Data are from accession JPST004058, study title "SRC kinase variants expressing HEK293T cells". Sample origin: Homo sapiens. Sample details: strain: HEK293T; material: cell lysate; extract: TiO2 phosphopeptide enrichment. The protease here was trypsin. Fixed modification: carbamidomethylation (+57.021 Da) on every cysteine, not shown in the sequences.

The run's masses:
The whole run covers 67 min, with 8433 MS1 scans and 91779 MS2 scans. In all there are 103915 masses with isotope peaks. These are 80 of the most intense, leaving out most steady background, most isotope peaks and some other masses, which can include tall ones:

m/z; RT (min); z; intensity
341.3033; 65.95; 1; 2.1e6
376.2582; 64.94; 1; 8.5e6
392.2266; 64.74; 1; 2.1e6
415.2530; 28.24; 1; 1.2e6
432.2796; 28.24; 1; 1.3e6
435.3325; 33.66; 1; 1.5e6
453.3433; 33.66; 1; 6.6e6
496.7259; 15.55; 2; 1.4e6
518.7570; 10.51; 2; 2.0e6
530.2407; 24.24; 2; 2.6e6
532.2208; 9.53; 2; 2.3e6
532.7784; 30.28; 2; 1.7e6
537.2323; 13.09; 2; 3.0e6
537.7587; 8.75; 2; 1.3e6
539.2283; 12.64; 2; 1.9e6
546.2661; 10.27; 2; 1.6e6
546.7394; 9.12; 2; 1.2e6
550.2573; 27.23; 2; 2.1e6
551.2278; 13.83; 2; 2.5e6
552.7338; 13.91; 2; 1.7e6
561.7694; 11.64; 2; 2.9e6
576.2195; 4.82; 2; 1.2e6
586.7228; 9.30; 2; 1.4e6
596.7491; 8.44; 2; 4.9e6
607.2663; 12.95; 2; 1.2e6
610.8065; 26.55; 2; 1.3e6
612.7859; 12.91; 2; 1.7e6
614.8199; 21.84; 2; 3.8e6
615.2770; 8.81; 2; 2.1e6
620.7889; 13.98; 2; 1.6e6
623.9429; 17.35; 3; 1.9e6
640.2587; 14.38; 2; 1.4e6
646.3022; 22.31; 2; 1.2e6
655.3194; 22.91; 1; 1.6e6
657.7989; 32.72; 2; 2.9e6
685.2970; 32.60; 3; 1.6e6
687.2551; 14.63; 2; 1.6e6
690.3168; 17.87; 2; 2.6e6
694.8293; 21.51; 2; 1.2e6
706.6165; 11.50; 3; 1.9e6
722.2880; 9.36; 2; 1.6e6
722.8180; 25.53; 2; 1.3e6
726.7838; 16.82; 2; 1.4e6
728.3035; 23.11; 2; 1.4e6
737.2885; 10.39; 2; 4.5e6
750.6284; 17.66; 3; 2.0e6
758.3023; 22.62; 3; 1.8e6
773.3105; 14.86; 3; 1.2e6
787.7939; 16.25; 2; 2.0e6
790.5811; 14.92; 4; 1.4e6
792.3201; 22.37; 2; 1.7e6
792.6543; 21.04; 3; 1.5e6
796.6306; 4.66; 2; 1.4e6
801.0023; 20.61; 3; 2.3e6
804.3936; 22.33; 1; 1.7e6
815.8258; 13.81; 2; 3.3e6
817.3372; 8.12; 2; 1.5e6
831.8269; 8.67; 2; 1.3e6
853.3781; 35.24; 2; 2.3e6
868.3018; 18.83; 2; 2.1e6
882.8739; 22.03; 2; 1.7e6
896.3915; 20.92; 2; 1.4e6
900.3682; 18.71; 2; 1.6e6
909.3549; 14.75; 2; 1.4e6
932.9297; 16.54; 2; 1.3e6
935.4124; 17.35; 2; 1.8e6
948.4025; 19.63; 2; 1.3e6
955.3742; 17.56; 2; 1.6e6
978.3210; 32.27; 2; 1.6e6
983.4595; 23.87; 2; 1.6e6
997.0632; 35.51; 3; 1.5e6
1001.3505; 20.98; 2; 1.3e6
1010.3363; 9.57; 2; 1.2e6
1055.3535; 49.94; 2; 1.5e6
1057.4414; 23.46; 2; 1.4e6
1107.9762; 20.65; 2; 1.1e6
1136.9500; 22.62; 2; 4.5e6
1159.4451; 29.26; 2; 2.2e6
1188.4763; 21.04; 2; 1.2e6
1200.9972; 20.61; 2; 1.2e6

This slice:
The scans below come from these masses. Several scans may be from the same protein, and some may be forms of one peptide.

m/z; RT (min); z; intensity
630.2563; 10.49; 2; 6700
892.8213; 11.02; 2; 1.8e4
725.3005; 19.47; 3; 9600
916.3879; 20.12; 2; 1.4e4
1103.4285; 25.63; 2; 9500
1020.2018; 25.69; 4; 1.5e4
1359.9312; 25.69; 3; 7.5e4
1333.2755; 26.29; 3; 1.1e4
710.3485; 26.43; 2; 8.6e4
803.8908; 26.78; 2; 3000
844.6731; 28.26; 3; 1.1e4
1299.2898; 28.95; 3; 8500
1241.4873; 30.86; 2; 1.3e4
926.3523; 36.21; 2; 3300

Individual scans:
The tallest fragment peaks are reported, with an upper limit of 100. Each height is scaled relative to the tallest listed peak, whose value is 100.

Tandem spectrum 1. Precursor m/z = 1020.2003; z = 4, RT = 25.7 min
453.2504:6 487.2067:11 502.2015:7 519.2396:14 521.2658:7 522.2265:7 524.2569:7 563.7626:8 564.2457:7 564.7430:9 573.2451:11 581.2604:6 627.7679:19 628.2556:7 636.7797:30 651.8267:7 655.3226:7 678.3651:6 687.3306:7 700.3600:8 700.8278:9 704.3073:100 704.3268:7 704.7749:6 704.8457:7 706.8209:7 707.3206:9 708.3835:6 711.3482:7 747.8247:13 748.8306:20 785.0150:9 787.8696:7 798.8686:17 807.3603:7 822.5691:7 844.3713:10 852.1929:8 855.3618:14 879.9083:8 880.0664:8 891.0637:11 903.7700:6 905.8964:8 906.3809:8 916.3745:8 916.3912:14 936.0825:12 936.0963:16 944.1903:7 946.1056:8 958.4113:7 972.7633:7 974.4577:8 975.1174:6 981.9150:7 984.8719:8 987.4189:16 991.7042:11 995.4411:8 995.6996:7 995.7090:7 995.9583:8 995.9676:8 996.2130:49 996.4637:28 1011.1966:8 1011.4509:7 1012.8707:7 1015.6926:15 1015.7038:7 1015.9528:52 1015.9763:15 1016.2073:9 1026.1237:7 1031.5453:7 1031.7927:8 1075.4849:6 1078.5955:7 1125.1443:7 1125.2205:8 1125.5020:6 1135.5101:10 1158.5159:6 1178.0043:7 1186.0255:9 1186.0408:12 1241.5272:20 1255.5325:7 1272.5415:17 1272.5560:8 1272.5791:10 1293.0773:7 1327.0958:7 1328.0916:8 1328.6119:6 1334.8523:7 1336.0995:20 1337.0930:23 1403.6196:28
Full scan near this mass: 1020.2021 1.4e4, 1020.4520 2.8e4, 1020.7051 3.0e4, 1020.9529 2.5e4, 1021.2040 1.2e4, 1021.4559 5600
Possible peptides:
1) NVQQDNSEAGTQPQVQTDAQQTSQSPPS[Phospho]PELTSEENK - low, 55%
Fragment ions:
ion	m/z
y4	519.24
y6	707.32
y12(2+)	704.31
y13(2+)	747.82
y15(2+)	855.36
y16(2+)	905.90
y22(2+)	1241.53
y25(2+)	1403.62
b12	1272.54
y12-98(2+)	655.32
b12-17	1255.53
prec-98(4+)	995.71
prec-18(4+)	1015.69
prec-17(4+)	1015.95
prec-98(4+) M+1	995.96
prec-98(4+) M+1	995.97
prec-17(4+) M+1	1016.21

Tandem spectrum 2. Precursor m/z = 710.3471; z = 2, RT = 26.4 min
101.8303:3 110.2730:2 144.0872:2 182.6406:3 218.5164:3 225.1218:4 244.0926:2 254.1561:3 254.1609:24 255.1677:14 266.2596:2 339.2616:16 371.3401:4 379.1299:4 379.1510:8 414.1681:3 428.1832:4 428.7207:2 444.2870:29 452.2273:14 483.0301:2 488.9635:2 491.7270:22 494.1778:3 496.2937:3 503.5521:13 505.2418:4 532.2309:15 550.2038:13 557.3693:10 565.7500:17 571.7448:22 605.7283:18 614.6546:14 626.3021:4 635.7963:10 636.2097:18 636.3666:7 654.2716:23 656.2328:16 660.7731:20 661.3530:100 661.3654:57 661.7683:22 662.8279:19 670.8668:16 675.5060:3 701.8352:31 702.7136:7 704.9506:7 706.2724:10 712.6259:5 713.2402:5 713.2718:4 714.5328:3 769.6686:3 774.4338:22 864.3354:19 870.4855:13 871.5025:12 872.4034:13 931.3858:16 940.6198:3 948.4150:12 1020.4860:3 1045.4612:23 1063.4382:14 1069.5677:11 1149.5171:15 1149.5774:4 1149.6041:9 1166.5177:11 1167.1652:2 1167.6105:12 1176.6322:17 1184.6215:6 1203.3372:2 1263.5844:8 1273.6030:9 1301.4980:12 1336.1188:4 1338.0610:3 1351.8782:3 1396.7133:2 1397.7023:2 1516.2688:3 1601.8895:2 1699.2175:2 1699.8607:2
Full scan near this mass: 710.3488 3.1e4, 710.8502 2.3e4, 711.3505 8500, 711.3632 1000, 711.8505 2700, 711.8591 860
Possible peptides:
1) RPES[Phospho]PSEISPIK - very high, 99%
Fragment ions:
ion	m/z
y4	444.29
y5	557.37
y8	870.49
y10	1166.52
y11	1263.58
b2	254.16
b4	550.20
b9	1063.44
b9(2+)	532.23
b11	1273.60
y10-17	1149.52
b4-98	452.23
b10-18(2+)	571.74
prec-98(2+)	661.35
prec-17(2+)	701.84

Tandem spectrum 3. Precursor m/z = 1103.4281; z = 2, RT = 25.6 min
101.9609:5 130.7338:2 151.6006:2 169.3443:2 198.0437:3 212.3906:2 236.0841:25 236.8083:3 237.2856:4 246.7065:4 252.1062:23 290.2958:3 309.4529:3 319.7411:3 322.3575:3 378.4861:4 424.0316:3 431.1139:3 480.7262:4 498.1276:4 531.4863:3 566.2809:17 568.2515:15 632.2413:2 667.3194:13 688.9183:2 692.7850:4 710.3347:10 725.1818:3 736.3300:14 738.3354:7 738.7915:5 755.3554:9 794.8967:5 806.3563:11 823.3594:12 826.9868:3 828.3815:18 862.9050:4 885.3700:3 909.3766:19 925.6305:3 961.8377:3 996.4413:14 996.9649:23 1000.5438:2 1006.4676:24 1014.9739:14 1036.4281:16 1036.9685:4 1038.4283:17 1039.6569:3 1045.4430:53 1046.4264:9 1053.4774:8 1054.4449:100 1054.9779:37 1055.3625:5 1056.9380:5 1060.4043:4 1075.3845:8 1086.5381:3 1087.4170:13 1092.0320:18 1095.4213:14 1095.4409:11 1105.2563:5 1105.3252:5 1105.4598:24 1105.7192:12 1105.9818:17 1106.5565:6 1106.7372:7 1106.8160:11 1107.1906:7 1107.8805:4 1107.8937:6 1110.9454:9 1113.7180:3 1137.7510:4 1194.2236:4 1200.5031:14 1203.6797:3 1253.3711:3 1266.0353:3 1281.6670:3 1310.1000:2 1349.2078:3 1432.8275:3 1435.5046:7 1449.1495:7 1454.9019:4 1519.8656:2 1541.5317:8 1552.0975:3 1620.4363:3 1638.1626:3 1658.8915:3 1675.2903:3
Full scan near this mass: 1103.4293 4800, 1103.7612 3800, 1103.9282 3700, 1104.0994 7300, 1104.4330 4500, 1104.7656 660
Possible peptides:
1) HNSNITSS[Phospho]PLS[Phospho]GDENNMTK - low, 60%
2) HNSNITS[Phospho]SPLS[Phospho]GDENNMTK - very low, 20%
3) HNSNITSS[Phospho]PLSGDENNMT[Phospho]K - very low, 5%
Fragment ions (first sequence):
ion	m/z
y6	736.33
y9	1075.38
b2	252.11
b6	667.32
y12-17	1435.50
y16-98(2+)	885.37
b8-98	823.36
b11-98	1200.50
prec-98(2+)	1054.44

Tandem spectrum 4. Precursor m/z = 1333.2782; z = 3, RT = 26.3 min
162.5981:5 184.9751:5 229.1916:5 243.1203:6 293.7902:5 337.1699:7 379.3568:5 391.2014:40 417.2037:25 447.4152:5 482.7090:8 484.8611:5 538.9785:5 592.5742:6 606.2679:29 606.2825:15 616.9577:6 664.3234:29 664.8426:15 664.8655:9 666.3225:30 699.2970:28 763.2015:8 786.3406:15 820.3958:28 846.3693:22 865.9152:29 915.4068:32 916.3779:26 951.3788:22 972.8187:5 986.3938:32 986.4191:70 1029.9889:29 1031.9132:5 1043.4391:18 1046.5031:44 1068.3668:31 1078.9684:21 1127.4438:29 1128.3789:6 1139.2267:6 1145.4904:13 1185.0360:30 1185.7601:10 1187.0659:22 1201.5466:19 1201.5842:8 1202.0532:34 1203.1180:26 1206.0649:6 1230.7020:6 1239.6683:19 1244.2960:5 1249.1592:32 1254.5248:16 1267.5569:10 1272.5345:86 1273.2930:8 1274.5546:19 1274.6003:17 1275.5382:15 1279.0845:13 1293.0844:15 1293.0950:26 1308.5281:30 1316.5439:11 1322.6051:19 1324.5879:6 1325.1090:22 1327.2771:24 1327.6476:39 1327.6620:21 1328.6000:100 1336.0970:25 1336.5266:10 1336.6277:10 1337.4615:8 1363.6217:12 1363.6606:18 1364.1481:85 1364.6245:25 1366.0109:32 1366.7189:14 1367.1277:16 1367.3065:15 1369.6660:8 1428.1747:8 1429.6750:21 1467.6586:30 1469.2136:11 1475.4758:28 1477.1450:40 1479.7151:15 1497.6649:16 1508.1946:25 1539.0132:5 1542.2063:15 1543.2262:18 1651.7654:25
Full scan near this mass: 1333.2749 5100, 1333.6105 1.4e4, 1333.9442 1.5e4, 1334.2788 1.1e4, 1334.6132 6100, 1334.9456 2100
Possible peptides:
1) NVQQDNSEAGTQPQVQTDAQQTSQSPPSPELTSEENK - high, 90%
Fragment ions:
ion	m/z
y5	606.27
y7	820.40
y9	1046.50
y12	1327.65
y12(2+)	664.32
y16(2+)	865.92
y22(2+)	1201.55
y25(2+)	1363.66
y29(2+)	1542.21
b6	699.30
b7	786.34
b9	986.42
b10	1043.44
b12	1272.53
b14	1497.66
y27-18(2+)	1469.21
b11-17	1127.44
b12-18	1254.52
prec-18(3+)	1327.28
y22(2+) M+1	1202.05

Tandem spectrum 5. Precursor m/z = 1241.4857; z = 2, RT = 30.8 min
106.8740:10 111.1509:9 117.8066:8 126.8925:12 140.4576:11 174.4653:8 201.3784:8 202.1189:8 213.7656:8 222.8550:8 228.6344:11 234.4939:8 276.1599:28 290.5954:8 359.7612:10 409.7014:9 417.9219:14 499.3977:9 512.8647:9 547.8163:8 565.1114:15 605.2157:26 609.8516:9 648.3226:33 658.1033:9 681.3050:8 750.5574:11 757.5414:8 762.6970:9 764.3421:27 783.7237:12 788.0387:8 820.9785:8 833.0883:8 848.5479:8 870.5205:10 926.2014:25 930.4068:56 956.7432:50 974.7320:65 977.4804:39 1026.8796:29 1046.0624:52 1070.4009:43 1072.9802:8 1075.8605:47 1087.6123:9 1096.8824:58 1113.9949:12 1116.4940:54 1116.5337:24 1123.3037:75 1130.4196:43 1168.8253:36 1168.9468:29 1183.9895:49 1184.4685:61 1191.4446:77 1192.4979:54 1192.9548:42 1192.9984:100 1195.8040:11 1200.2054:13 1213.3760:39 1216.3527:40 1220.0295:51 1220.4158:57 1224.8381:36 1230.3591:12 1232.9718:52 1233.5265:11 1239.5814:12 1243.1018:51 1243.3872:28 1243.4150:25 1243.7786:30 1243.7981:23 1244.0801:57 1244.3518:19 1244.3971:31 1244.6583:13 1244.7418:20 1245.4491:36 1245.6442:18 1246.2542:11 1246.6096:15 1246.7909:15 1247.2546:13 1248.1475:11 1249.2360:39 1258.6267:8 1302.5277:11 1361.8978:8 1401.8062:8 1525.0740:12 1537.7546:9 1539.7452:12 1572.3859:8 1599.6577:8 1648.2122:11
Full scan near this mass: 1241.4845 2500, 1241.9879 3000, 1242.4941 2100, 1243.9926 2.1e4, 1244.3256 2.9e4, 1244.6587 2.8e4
Possible peptides:
1) DLGS[Phospho]TEDGDGTDDFLTDKEDEK - low, 50%
2) DLGST[Phospho]EDGDGTDDFLTDKEDEK - very low, 10%
Fragment ions (first sequence):
ion	m/z
y2	276.16
y5	648.32
y8	977.48
y10	1239.58
y21(2+)	1183.99
b12	1243.39
prec-98(2+)	1192.50
prec-17(2+)	1232.97
prec-98(2+) M+1	1193.00

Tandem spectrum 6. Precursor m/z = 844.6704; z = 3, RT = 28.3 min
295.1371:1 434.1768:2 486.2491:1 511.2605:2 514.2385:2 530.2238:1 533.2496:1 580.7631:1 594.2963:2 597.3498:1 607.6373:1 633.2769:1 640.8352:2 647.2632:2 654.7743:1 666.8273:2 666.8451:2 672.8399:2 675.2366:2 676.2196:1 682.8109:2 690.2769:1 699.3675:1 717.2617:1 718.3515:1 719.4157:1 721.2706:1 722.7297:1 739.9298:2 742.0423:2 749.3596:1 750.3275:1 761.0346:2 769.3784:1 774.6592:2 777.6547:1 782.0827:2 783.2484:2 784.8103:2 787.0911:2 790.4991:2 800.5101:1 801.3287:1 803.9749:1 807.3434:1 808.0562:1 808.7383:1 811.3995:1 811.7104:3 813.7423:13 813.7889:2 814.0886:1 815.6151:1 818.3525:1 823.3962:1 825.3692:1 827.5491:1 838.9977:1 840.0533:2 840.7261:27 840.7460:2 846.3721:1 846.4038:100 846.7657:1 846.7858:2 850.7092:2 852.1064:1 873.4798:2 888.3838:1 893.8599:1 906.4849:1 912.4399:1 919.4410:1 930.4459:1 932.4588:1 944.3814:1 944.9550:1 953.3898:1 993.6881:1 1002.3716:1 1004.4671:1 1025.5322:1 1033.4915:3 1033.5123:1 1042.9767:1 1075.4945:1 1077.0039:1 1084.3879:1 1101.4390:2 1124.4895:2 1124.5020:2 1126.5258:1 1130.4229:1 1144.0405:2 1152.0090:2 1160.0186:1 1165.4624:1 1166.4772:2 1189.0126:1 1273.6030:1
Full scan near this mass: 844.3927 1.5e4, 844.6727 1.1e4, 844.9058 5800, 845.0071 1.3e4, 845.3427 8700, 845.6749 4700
Possible peptides:
1) MAETVDTSEMVNGATEQRTS[Phospho]S[Phospho]K - very low, 20%
2) MAETVDTSEMVNGATEQRT[Phospho]SS[Phospho]K - very low, 10%
3) MAETVDTSEMVNGAT[Phospho]EQRTSS[Phospho]K - very low, 10%
4) MAETVDTSEMVNGATEQRT[Phospho]S[Phospho]SK - very low, 10%
Fragment ions (first sequence):
ion	m/z
y13(2+)	784.81
y20(2+)	1165.46
b6	647.26
y21-98(2+)	1152.01
b5-18	514.24
b20-17(2+)	1101.44
prec-17(3+)	839.00

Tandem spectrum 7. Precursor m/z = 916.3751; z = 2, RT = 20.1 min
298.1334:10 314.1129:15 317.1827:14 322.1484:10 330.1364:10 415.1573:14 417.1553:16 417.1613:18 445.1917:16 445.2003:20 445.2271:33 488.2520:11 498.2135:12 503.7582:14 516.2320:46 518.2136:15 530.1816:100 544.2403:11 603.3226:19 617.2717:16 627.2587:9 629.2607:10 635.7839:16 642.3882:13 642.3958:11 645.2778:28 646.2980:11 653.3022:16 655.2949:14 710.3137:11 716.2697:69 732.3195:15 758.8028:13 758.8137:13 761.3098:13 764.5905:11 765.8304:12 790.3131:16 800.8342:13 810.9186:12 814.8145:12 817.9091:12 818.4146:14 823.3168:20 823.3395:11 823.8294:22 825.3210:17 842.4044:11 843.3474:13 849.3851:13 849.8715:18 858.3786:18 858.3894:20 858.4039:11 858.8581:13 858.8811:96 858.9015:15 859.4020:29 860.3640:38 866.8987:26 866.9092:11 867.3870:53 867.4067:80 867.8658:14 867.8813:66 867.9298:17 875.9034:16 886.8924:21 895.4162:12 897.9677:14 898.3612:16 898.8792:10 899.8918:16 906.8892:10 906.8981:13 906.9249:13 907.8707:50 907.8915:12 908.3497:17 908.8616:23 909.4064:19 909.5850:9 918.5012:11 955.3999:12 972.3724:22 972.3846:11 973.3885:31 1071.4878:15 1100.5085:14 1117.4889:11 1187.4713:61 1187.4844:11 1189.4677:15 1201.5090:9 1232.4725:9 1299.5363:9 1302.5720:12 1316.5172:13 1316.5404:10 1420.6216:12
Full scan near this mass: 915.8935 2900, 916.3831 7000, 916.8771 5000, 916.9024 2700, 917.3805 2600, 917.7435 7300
Possible peptides:
1) VSEEAESQQQWDTS[Phospho]K - high, 85%
2) VSEEAESQQQWDT[Phospho]SK - very low, 15%
Fragment ions (first sequence):
ion	m/z
y2	314.11
y3	415.16
y4	530.18
y5	716.27
y7	972.38
y9	1187.47
y10	1316.52
y12(2+)	758.80
y13(2+)	823.32
b4	445.19
b5	516.23
b6	645.28
b8	860.36
b11	1302.57
y3-98	317.18
y13-17(2+)	814.81
b5-18	498.21
b6-18	627.26
b8-17	843.35
prec-98(2+)	867.39
prec-17(2+)	907.87
int(SEEA)	417.16
prec-98(2+) M+1	867.88

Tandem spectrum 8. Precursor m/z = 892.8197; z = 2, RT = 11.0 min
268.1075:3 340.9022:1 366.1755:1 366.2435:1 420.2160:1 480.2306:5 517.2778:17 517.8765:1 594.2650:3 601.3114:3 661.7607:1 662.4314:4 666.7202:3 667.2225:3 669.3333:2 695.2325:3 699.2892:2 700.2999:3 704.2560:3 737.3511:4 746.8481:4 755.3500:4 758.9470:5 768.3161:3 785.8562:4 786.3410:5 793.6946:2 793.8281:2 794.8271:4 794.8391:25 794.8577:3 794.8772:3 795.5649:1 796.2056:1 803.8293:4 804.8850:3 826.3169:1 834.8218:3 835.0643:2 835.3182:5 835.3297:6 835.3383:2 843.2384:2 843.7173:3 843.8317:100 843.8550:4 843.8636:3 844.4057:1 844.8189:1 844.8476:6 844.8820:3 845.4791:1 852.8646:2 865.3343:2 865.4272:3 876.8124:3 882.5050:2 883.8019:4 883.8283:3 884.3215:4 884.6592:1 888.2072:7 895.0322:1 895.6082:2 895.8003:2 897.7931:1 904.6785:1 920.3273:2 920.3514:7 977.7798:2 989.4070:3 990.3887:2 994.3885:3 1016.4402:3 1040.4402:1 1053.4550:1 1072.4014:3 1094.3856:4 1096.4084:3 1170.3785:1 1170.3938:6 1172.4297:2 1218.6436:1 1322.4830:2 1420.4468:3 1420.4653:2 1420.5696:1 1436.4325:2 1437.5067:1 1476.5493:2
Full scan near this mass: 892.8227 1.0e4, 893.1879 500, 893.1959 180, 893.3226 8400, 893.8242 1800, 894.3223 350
Possible peptides:
1) HEVS[Phospho]ASTQS[Phospho]T[Phospho]PASSR - very low, 30%
2) HEVSAS[Phospho]TQS[Phospho]T[Phospho]PASSR - very low, 25%
Fragment ions (first sequence):
ion	m/z
y4	420.22
y5	517.28
y9	1094.39
b3	366.18
b8	920.35
b12	1436.43
y13-98	1420.57
b10-98	1170.39
prec-98(2+)	843.83
prec-18(2+)	883.80
prec-17(2+)	884.32

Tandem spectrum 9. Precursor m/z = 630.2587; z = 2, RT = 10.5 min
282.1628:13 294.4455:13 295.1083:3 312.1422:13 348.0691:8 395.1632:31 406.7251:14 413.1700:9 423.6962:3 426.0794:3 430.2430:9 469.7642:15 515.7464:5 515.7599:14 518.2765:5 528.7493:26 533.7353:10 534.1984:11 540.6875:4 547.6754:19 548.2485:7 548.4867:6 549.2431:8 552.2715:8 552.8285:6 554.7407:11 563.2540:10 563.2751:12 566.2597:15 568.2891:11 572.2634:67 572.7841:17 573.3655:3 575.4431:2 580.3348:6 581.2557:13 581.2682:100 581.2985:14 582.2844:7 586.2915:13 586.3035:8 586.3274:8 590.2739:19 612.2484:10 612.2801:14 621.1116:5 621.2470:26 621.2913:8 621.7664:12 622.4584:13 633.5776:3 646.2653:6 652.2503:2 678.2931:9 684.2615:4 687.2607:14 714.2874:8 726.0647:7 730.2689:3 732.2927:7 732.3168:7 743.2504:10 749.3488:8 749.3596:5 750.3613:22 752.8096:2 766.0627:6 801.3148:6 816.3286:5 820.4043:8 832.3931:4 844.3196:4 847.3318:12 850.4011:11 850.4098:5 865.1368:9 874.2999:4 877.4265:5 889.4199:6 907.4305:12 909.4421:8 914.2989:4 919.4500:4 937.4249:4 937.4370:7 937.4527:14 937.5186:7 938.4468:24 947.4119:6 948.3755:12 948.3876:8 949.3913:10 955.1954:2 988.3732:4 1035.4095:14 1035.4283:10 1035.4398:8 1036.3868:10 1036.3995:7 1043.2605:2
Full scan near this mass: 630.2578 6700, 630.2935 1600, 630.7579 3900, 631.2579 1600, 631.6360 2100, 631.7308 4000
Possible peptides:
1) SHSTYSS[Phospho]TPGR - low, 60%
2) SHSTYS[Phospho]STPGR - very low, 25%
3) SHSTYSST[Phospho]PGR - very low, 10%
Fragment ions (first sequence):
ion	m/z
y4	430.24
y6	684.26
y7	847.33
y8	948.39
y9	1035.41
b4	413.17
y6-98	586.29
y7-98	749.36
y8-98	850.40
y9-98	937.44
b4-18	395.16
b7-98	732.29
b10-18(2+)	534.20
prec-98(2+)	581.27
prec-18(2+)	621.25

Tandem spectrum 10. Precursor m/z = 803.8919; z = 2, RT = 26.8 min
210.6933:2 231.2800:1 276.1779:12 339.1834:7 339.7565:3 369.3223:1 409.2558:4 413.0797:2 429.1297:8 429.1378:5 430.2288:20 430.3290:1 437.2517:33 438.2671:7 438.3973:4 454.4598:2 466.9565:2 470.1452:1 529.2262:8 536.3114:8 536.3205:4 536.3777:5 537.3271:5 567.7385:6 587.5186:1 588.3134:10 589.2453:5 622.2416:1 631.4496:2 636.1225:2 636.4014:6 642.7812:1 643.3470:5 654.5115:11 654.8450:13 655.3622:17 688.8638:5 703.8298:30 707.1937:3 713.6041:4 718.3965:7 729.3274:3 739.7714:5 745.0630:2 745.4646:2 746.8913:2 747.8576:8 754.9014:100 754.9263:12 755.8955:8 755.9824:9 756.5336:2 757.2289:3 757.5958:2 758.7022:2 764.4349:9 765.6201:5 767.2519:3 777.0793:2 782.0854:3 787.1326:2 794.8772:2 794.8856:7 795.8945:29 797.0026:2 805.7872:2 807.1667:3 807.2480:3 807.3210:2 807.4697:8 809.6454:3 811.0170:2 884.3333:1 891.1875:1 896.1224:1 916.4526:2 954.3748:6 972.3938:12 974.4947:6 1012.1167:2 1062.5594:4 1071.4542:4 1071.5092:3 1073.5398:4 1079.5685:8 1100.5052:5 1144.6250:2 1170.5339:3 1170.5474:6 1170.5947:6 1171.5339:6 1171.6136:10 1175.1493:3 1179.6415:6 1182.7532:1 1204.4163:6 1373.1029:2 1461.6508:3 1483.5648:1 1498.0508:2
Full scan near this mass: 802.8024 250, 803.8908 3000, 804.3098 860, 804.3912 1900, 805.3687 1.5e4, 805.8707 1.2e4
Possible peptides:
1) ISHVVVEDTVVS[Phospho]DK - very high, 99%
Fragment ions:
ion	m/z
y3	429.14
y8	972.39
y9	1071.45
y10	1170.53
y12(2+)	703.83
b4	437.25
b5	536.32
b7	764.43
b10	1079.57
y4-98	430.23
y8-18	954.37
y11-98	1171.61
y12-98(2+)	654.85
a4	409.26
prec-98(2+)	754.90
prec-18(2+)	794.89

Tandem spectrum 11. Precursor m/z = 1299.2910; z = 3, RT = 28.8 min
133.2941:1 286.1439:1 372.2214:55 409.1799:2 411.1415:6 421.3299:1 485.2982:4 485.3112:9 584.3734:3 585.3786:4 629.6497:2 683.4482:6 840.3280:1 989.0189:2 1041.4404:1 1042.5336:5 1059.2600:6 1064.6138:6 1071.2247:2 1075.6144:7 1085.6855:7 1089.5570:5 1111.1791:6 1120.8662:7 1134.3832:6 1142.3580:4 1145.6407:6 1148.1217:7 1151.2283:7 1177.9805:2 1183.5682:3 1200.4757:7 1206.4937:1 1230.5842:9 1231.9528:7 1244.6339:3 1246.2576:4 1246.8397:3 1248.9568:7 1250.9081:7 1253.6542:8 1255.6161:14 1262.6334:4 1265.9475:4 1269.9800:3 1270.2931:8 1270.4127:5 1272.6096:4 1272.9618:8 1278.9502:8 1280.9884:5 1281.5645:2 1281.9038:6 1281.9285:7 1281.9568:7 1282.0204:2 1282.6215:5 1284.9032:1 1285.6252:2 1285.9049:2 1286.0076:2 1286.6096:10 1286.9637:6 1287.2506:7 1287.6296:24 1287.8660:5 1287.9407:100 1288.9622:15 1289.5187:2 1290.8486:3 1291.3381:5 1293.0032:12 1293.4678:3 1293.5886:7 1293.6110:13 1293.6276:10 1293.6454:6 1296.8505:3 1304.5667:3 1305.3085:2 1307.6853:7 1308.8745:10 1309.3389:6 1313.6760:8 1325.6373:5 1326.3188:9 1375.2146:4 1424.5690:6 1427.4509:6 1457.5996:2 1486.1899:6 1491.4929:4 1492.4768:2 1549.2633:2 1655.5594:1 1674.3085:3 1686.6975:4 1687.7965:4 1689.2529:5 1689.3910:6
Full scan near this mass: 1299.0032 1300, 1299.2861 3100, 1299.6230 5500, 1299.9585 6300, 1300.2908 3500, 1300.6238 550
Possible peptides: no reliable match

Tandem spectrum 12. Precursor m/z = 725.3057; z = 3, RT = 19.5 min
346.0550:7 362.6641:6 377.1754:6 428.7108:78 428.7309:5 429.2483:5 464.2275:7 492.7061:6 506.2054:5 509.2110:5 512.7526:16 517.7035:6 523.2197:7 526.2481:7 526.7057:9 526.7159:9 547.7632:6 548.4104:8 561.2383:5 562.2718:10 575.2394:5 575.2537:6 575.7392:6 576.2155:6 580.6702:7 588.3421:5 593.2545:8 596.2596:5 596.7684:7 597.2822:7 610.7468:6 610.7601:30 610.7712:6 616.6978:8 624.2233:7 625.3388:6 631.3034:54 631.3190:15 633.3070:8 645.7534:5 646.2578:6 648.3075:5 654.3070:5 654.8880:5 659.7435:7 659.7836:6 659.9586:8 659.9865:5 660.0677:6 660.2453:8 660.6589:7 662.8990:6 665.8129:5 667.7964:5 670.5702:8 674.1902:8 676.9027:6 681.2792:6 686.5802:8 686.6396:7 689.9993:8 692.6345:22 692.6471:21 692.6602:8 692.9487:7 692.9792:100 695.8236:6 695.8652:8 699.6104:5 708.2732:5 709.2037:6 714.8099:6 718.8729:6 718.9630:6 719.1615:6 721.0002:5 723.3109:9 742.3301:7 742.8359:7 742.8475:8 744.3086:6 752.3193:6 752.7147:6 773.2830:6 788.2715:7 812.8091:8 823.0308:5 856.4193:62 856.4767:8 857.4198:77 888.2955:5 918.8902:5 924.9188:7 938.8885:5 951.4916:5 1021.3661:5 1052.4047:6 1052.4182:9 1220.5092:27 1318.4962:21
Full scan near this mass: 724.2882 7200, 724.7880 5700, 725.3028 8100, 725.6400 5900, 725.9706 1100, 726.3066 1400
Possible peptides: no reliable match

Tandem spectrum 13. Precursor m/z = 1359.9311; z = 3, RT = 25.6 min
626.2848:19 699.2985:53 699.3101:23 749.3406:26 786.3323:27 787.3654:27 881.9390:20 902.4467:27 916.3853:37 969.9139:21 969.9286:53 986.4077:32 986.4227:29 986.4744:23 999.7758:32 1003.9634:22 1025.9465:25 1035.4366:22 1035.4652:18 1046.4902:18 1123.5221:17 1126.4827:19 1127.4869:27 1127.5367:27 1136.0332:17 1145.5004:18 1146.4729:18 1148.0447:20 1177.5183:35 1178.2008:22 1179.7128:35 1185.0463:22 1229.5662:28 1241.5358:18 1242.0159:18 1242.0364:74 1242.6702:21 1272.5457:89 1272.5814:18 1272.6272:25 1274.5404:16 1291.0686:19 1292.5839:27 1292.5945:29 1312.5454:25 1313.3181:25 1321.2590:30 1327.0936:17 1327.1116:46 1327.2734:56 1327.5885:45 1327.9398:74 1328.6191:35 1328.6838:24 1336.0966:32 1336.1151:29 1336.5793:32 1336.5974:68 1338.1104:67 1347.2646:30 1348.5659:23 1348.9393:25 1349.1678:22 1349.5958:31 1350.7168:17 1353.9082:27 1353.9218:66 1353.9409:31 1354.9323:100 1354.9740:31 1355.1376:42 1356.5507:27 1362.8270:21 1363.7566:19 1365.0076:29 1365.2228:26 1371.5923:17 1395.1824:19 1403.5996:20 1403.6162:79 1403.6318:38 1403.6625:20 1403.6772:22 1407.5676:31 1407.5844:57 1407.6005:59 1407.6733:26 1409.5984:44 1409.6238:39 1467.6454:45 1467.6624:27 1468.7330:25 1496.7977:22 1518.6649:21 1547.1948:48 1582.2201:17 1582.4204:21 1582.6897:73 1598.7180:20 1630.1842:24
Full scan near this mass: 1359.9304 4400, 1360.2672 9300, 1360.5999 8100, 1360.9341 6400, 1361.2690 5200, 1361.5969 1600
Relative to scan 4, the neutral mass is about 79.96 Da heavier. Shared peaks include scan 4's b6, b7, b9, b12 and y9. Moved by the same mass, divided by the ion's charge: scan 4's y12 to 1407.60, y22(2+) to 1241.54, y25(2+) to 1403.63, y29(2+) to 1582.22.
Possible peptides:
1) NVQQDNSEAGTQPQVQTDAQQTSQSPPS[Phospho]PELTSEENK - moderate, 75%
2) NVQQDNSEAGTQPQVQTDAQQTSQSPPSPELTS[Phospho]EENK - very low, 5%
Fragment ions (first sequence):
ion	m/z
y9	1046.49
y12	1407.60
y17(2+)	969.91
y21(2+)	1177.52
y22(2+)	1241.54
y23(2+)	1291.07
y25(2+)	1403.63
y26(2+)	1467.65
y29(2+)	1582.22
b6	699.31
b7	786.33
b9	986.42
b12	1272.55
b11-18	1126.48
prec-98(3+)	1327.27
prec-18(3+)	1353.92
b11-18 M+1	1127.49

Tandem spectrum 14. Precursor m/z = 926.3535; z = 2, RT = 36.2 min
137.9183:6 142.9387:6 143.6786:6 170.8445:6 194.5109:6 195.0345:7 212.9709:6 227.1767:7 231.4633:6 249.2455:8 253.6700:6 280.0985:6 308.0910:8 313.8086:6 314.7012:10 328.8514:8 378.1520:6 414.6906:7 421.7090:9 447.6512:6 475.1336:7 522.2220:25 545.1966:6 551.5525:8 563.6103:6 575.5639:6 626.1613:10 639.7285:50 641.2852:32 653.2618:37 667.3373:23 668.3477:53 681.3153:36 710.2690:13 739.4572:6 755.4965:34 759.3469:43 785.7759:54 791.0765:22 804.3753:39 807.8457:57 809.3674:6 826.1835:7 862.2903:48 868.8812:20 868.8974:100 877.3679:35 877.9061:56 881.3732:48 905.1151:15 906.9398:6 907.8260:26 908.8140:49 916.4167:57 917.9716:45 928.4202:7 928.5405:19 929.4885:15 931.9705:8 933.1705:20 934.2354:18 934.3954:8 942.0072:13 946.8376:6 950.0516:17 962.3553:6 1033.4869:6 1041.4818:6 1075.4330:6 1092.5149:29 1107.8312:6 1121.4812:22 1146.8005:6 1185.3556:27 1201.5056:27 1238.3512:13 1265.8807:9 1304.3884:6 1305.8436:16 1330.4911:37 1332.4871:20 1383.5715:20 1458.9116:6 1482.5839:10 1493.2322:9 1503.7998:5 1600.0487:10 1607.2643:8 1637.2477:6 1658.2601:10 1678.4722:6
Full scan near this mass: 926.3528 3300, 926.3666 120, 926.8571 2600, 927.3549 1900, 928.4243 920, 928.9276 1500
Possible peptides:
1) KDDYEY[Phospho]CMSEYLR - moderate, 70%
2) KDDY[Phospho]EYCMSEYLR - very low, 20%
Fragment ions (first sequence):
ion	m/z
y5	667.34
y9	1330.49
y12(2+)	862.29
b4	522.22
b6(2+)	447.65
b8	1185.36
prec-98(2+)	877.37

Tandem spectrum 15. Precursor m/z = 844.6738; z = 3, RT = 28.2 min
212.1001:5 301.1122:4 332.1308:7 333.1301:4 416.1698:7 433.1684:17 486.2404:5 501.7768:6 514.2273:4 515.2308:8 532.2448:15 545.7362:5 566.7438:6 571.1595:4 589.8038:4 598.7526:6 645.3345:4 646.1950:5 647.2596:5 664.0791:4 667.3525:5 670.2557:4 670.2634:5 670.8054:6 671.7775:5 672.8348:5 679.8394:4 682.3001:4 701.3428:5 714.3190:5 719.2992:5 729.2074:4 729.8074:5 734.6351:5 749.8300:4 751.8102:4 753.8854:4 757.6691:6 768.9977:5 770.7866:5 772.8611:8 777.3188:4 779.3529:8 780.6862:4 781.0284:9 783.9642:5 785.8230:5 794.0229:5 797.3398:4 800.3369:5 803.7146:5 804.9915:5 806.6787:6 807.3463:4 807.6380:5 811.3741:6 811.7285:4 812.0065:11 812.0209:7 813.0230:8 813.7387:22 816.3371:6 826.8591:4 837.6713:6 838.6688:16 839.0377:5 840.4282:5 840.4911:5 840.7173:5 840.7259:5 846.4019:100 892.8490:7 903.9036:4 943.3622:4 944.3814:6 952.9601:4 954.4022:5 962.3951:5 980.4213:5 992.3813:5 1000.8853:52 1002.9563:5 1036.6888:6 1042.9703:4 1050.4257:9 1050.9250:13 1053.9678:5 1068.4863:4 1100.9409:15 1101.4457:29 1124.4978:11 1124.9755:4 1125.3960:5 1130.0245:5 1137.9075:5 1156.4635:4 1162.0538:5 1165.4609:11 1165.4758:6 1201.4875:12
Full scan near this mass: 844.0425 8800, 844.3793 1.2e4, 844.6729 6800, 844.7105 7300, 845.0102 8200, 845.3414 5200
Possible peptides:
1) MAETVDTSEMVNGATEQRTS[Phospho]S[Phospho]K - very low, 35%
2) MAETVDTSEMVNGATEQRT[Phospho]SS[Phospho]K - very low, 15%
3) MAETVDTSEMVNGAT[Phospho]EQRTSS[Phospho]K - very low, 15%
4) MAETVDTSEMVNGATEQRT[Phospho]S[Phospho]SK - very low, 5%
Fragment ions (first sequence):
ion	m/z
y12(2+)	719.30
y15(2+)	892.85
y16(2+)	943.36
y17(2+)	1000.89
y18(2+)	1050.43
y19(2+)	1100.94
y20(2+)	1165.46
b3	332.13
b4	433.17
b5	532.24
b6	647.26
y14-98(2+)	800.34
y17-17(2+)	992.38
y20-18(2+)	1156.46
b5-18	514.23
b20-17(2+)	1101.45
prec-98(3+)	812.01
prec-18(3+)	838.67
y18(2+) M+1	1050.93

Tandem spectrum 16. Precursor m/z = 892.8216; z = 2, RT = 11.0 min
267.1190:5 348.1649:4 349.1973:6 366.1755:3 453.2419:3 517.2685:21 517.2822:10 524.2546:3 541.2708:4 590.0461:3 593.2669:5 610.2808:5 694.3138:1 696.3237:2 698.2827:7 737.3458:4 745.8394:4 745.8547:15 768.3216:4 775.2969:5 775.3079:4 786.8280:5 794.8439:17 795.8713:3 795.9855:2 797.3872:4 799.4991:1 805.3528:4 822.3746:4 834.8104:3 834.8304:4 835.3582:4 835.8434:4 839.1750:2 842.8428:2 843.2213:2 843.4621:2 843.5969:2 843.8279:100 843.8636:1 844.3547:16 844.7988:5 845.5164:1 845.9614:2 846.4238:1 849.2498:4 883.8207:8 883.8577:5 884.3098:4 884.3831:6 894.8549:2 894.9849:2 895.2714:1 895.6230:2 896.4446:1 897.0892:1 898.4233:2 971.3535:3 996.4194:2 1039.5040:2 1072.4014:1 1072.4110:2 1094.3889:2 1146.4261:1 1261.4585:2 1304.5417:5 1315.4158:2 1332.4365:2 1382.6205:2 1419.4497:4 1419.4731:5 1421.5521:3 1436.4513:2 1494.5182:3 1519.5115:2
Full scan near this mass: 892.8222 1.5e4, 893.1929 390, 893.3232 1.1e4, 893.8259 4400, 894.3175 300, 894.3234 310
Possible peptides:
1) HEVSAS[Phospho]TQS[Phospho]T[Phospho]PASSR - high, 90%
2) HEVS[Phospho]ASTQS[Phospho]T[Phospho]PASSR - very low, 5%
Fragment ions (first sequence):
ion	m/z
y5	517.27
y6	698.28
y9	1094.39
y11	1332.44
y12	1419.45
b3	366.18
b5	524.25
b12	1436.45
y9-98	996.42
y11-17	1315.42
y14-98(2+)	775.30
b3-18	348.16
b6-98	593.27
b7-98	694.31
b8-98	822.37
prec-98(2+)	843.83
prec-18(2+)	883.82
prec-17(2+)	884.31

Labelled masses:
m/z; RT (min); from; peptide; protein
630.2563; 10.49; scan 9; SHSTYSS[Phospho]TPGR (site uncertain); BPTF
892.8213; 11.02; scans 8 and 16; HEVSAS[Phospho]TQS[Phospho]T[Phospho]PASSR (site uncertain); SPTBN1
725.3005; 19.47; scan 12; not assigned; -
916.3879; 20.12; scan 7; VSEEAESQQQWDTS[Phospho]K (site uncertain); SPTBN1
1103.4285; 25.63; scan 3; HNSNITSS[Phospho]PLS[Phospho]GDENNMTK (site uncertain); ARHGAP11A
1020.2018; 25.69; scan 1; NVQQDNSEAGTQPQVQTDAQQTSQSPPS[Phospho]PELTSEENK (uncertain); HSPH1, if the peptide is right
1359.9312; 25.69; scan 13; NVQQDNSEAGTQPQVQTDAQQTSQSPPS[Phospho]PELTSEENK (uncertain); HSPH1, if the peptide is right
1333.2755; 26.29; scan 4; NVQQDNSEAGTQPQVQTDAQQTSQSPPSPELTSEENK; HSPH1
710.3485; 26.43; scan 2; RPES[Phospho]PSEISPIK; WAPL
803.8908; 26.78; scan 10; ISHVVVEDTVVS[Phospho]DK; WAPL
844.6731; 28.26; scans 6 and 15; MAETVDTSEMVNGATEQRTS[Phospho]S[Phospho]K (only a guess); SPTBN1, if the peptide is right
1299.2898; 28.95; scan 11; not assigned; -
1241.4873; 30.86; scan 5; DLGS[Phospho]TEDGDGTDDFLTDKEDEK (only a guess); SURF2, if the peptide is right
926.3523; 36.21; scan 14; KDDYEY[Phospho]CMSEYLR (site uncertain); RABGGTB

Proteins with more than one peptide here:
- Scans 2 and 10: 2 peptides of Wings apart-like protein homolog (WAPL, Q7Z5K2). These scans cover residues 119-132 and 218-229 of its 1190 residues.
- Scans 7 and 16: 2 peptides of Spectrin beta chain, non-erythrocytic 1 (SPTBN1, Q01082). These scans cover residues 2109-2123 and 2311-2325 of its 2364 residues. Scans 6, 8 and 15 may belong here too.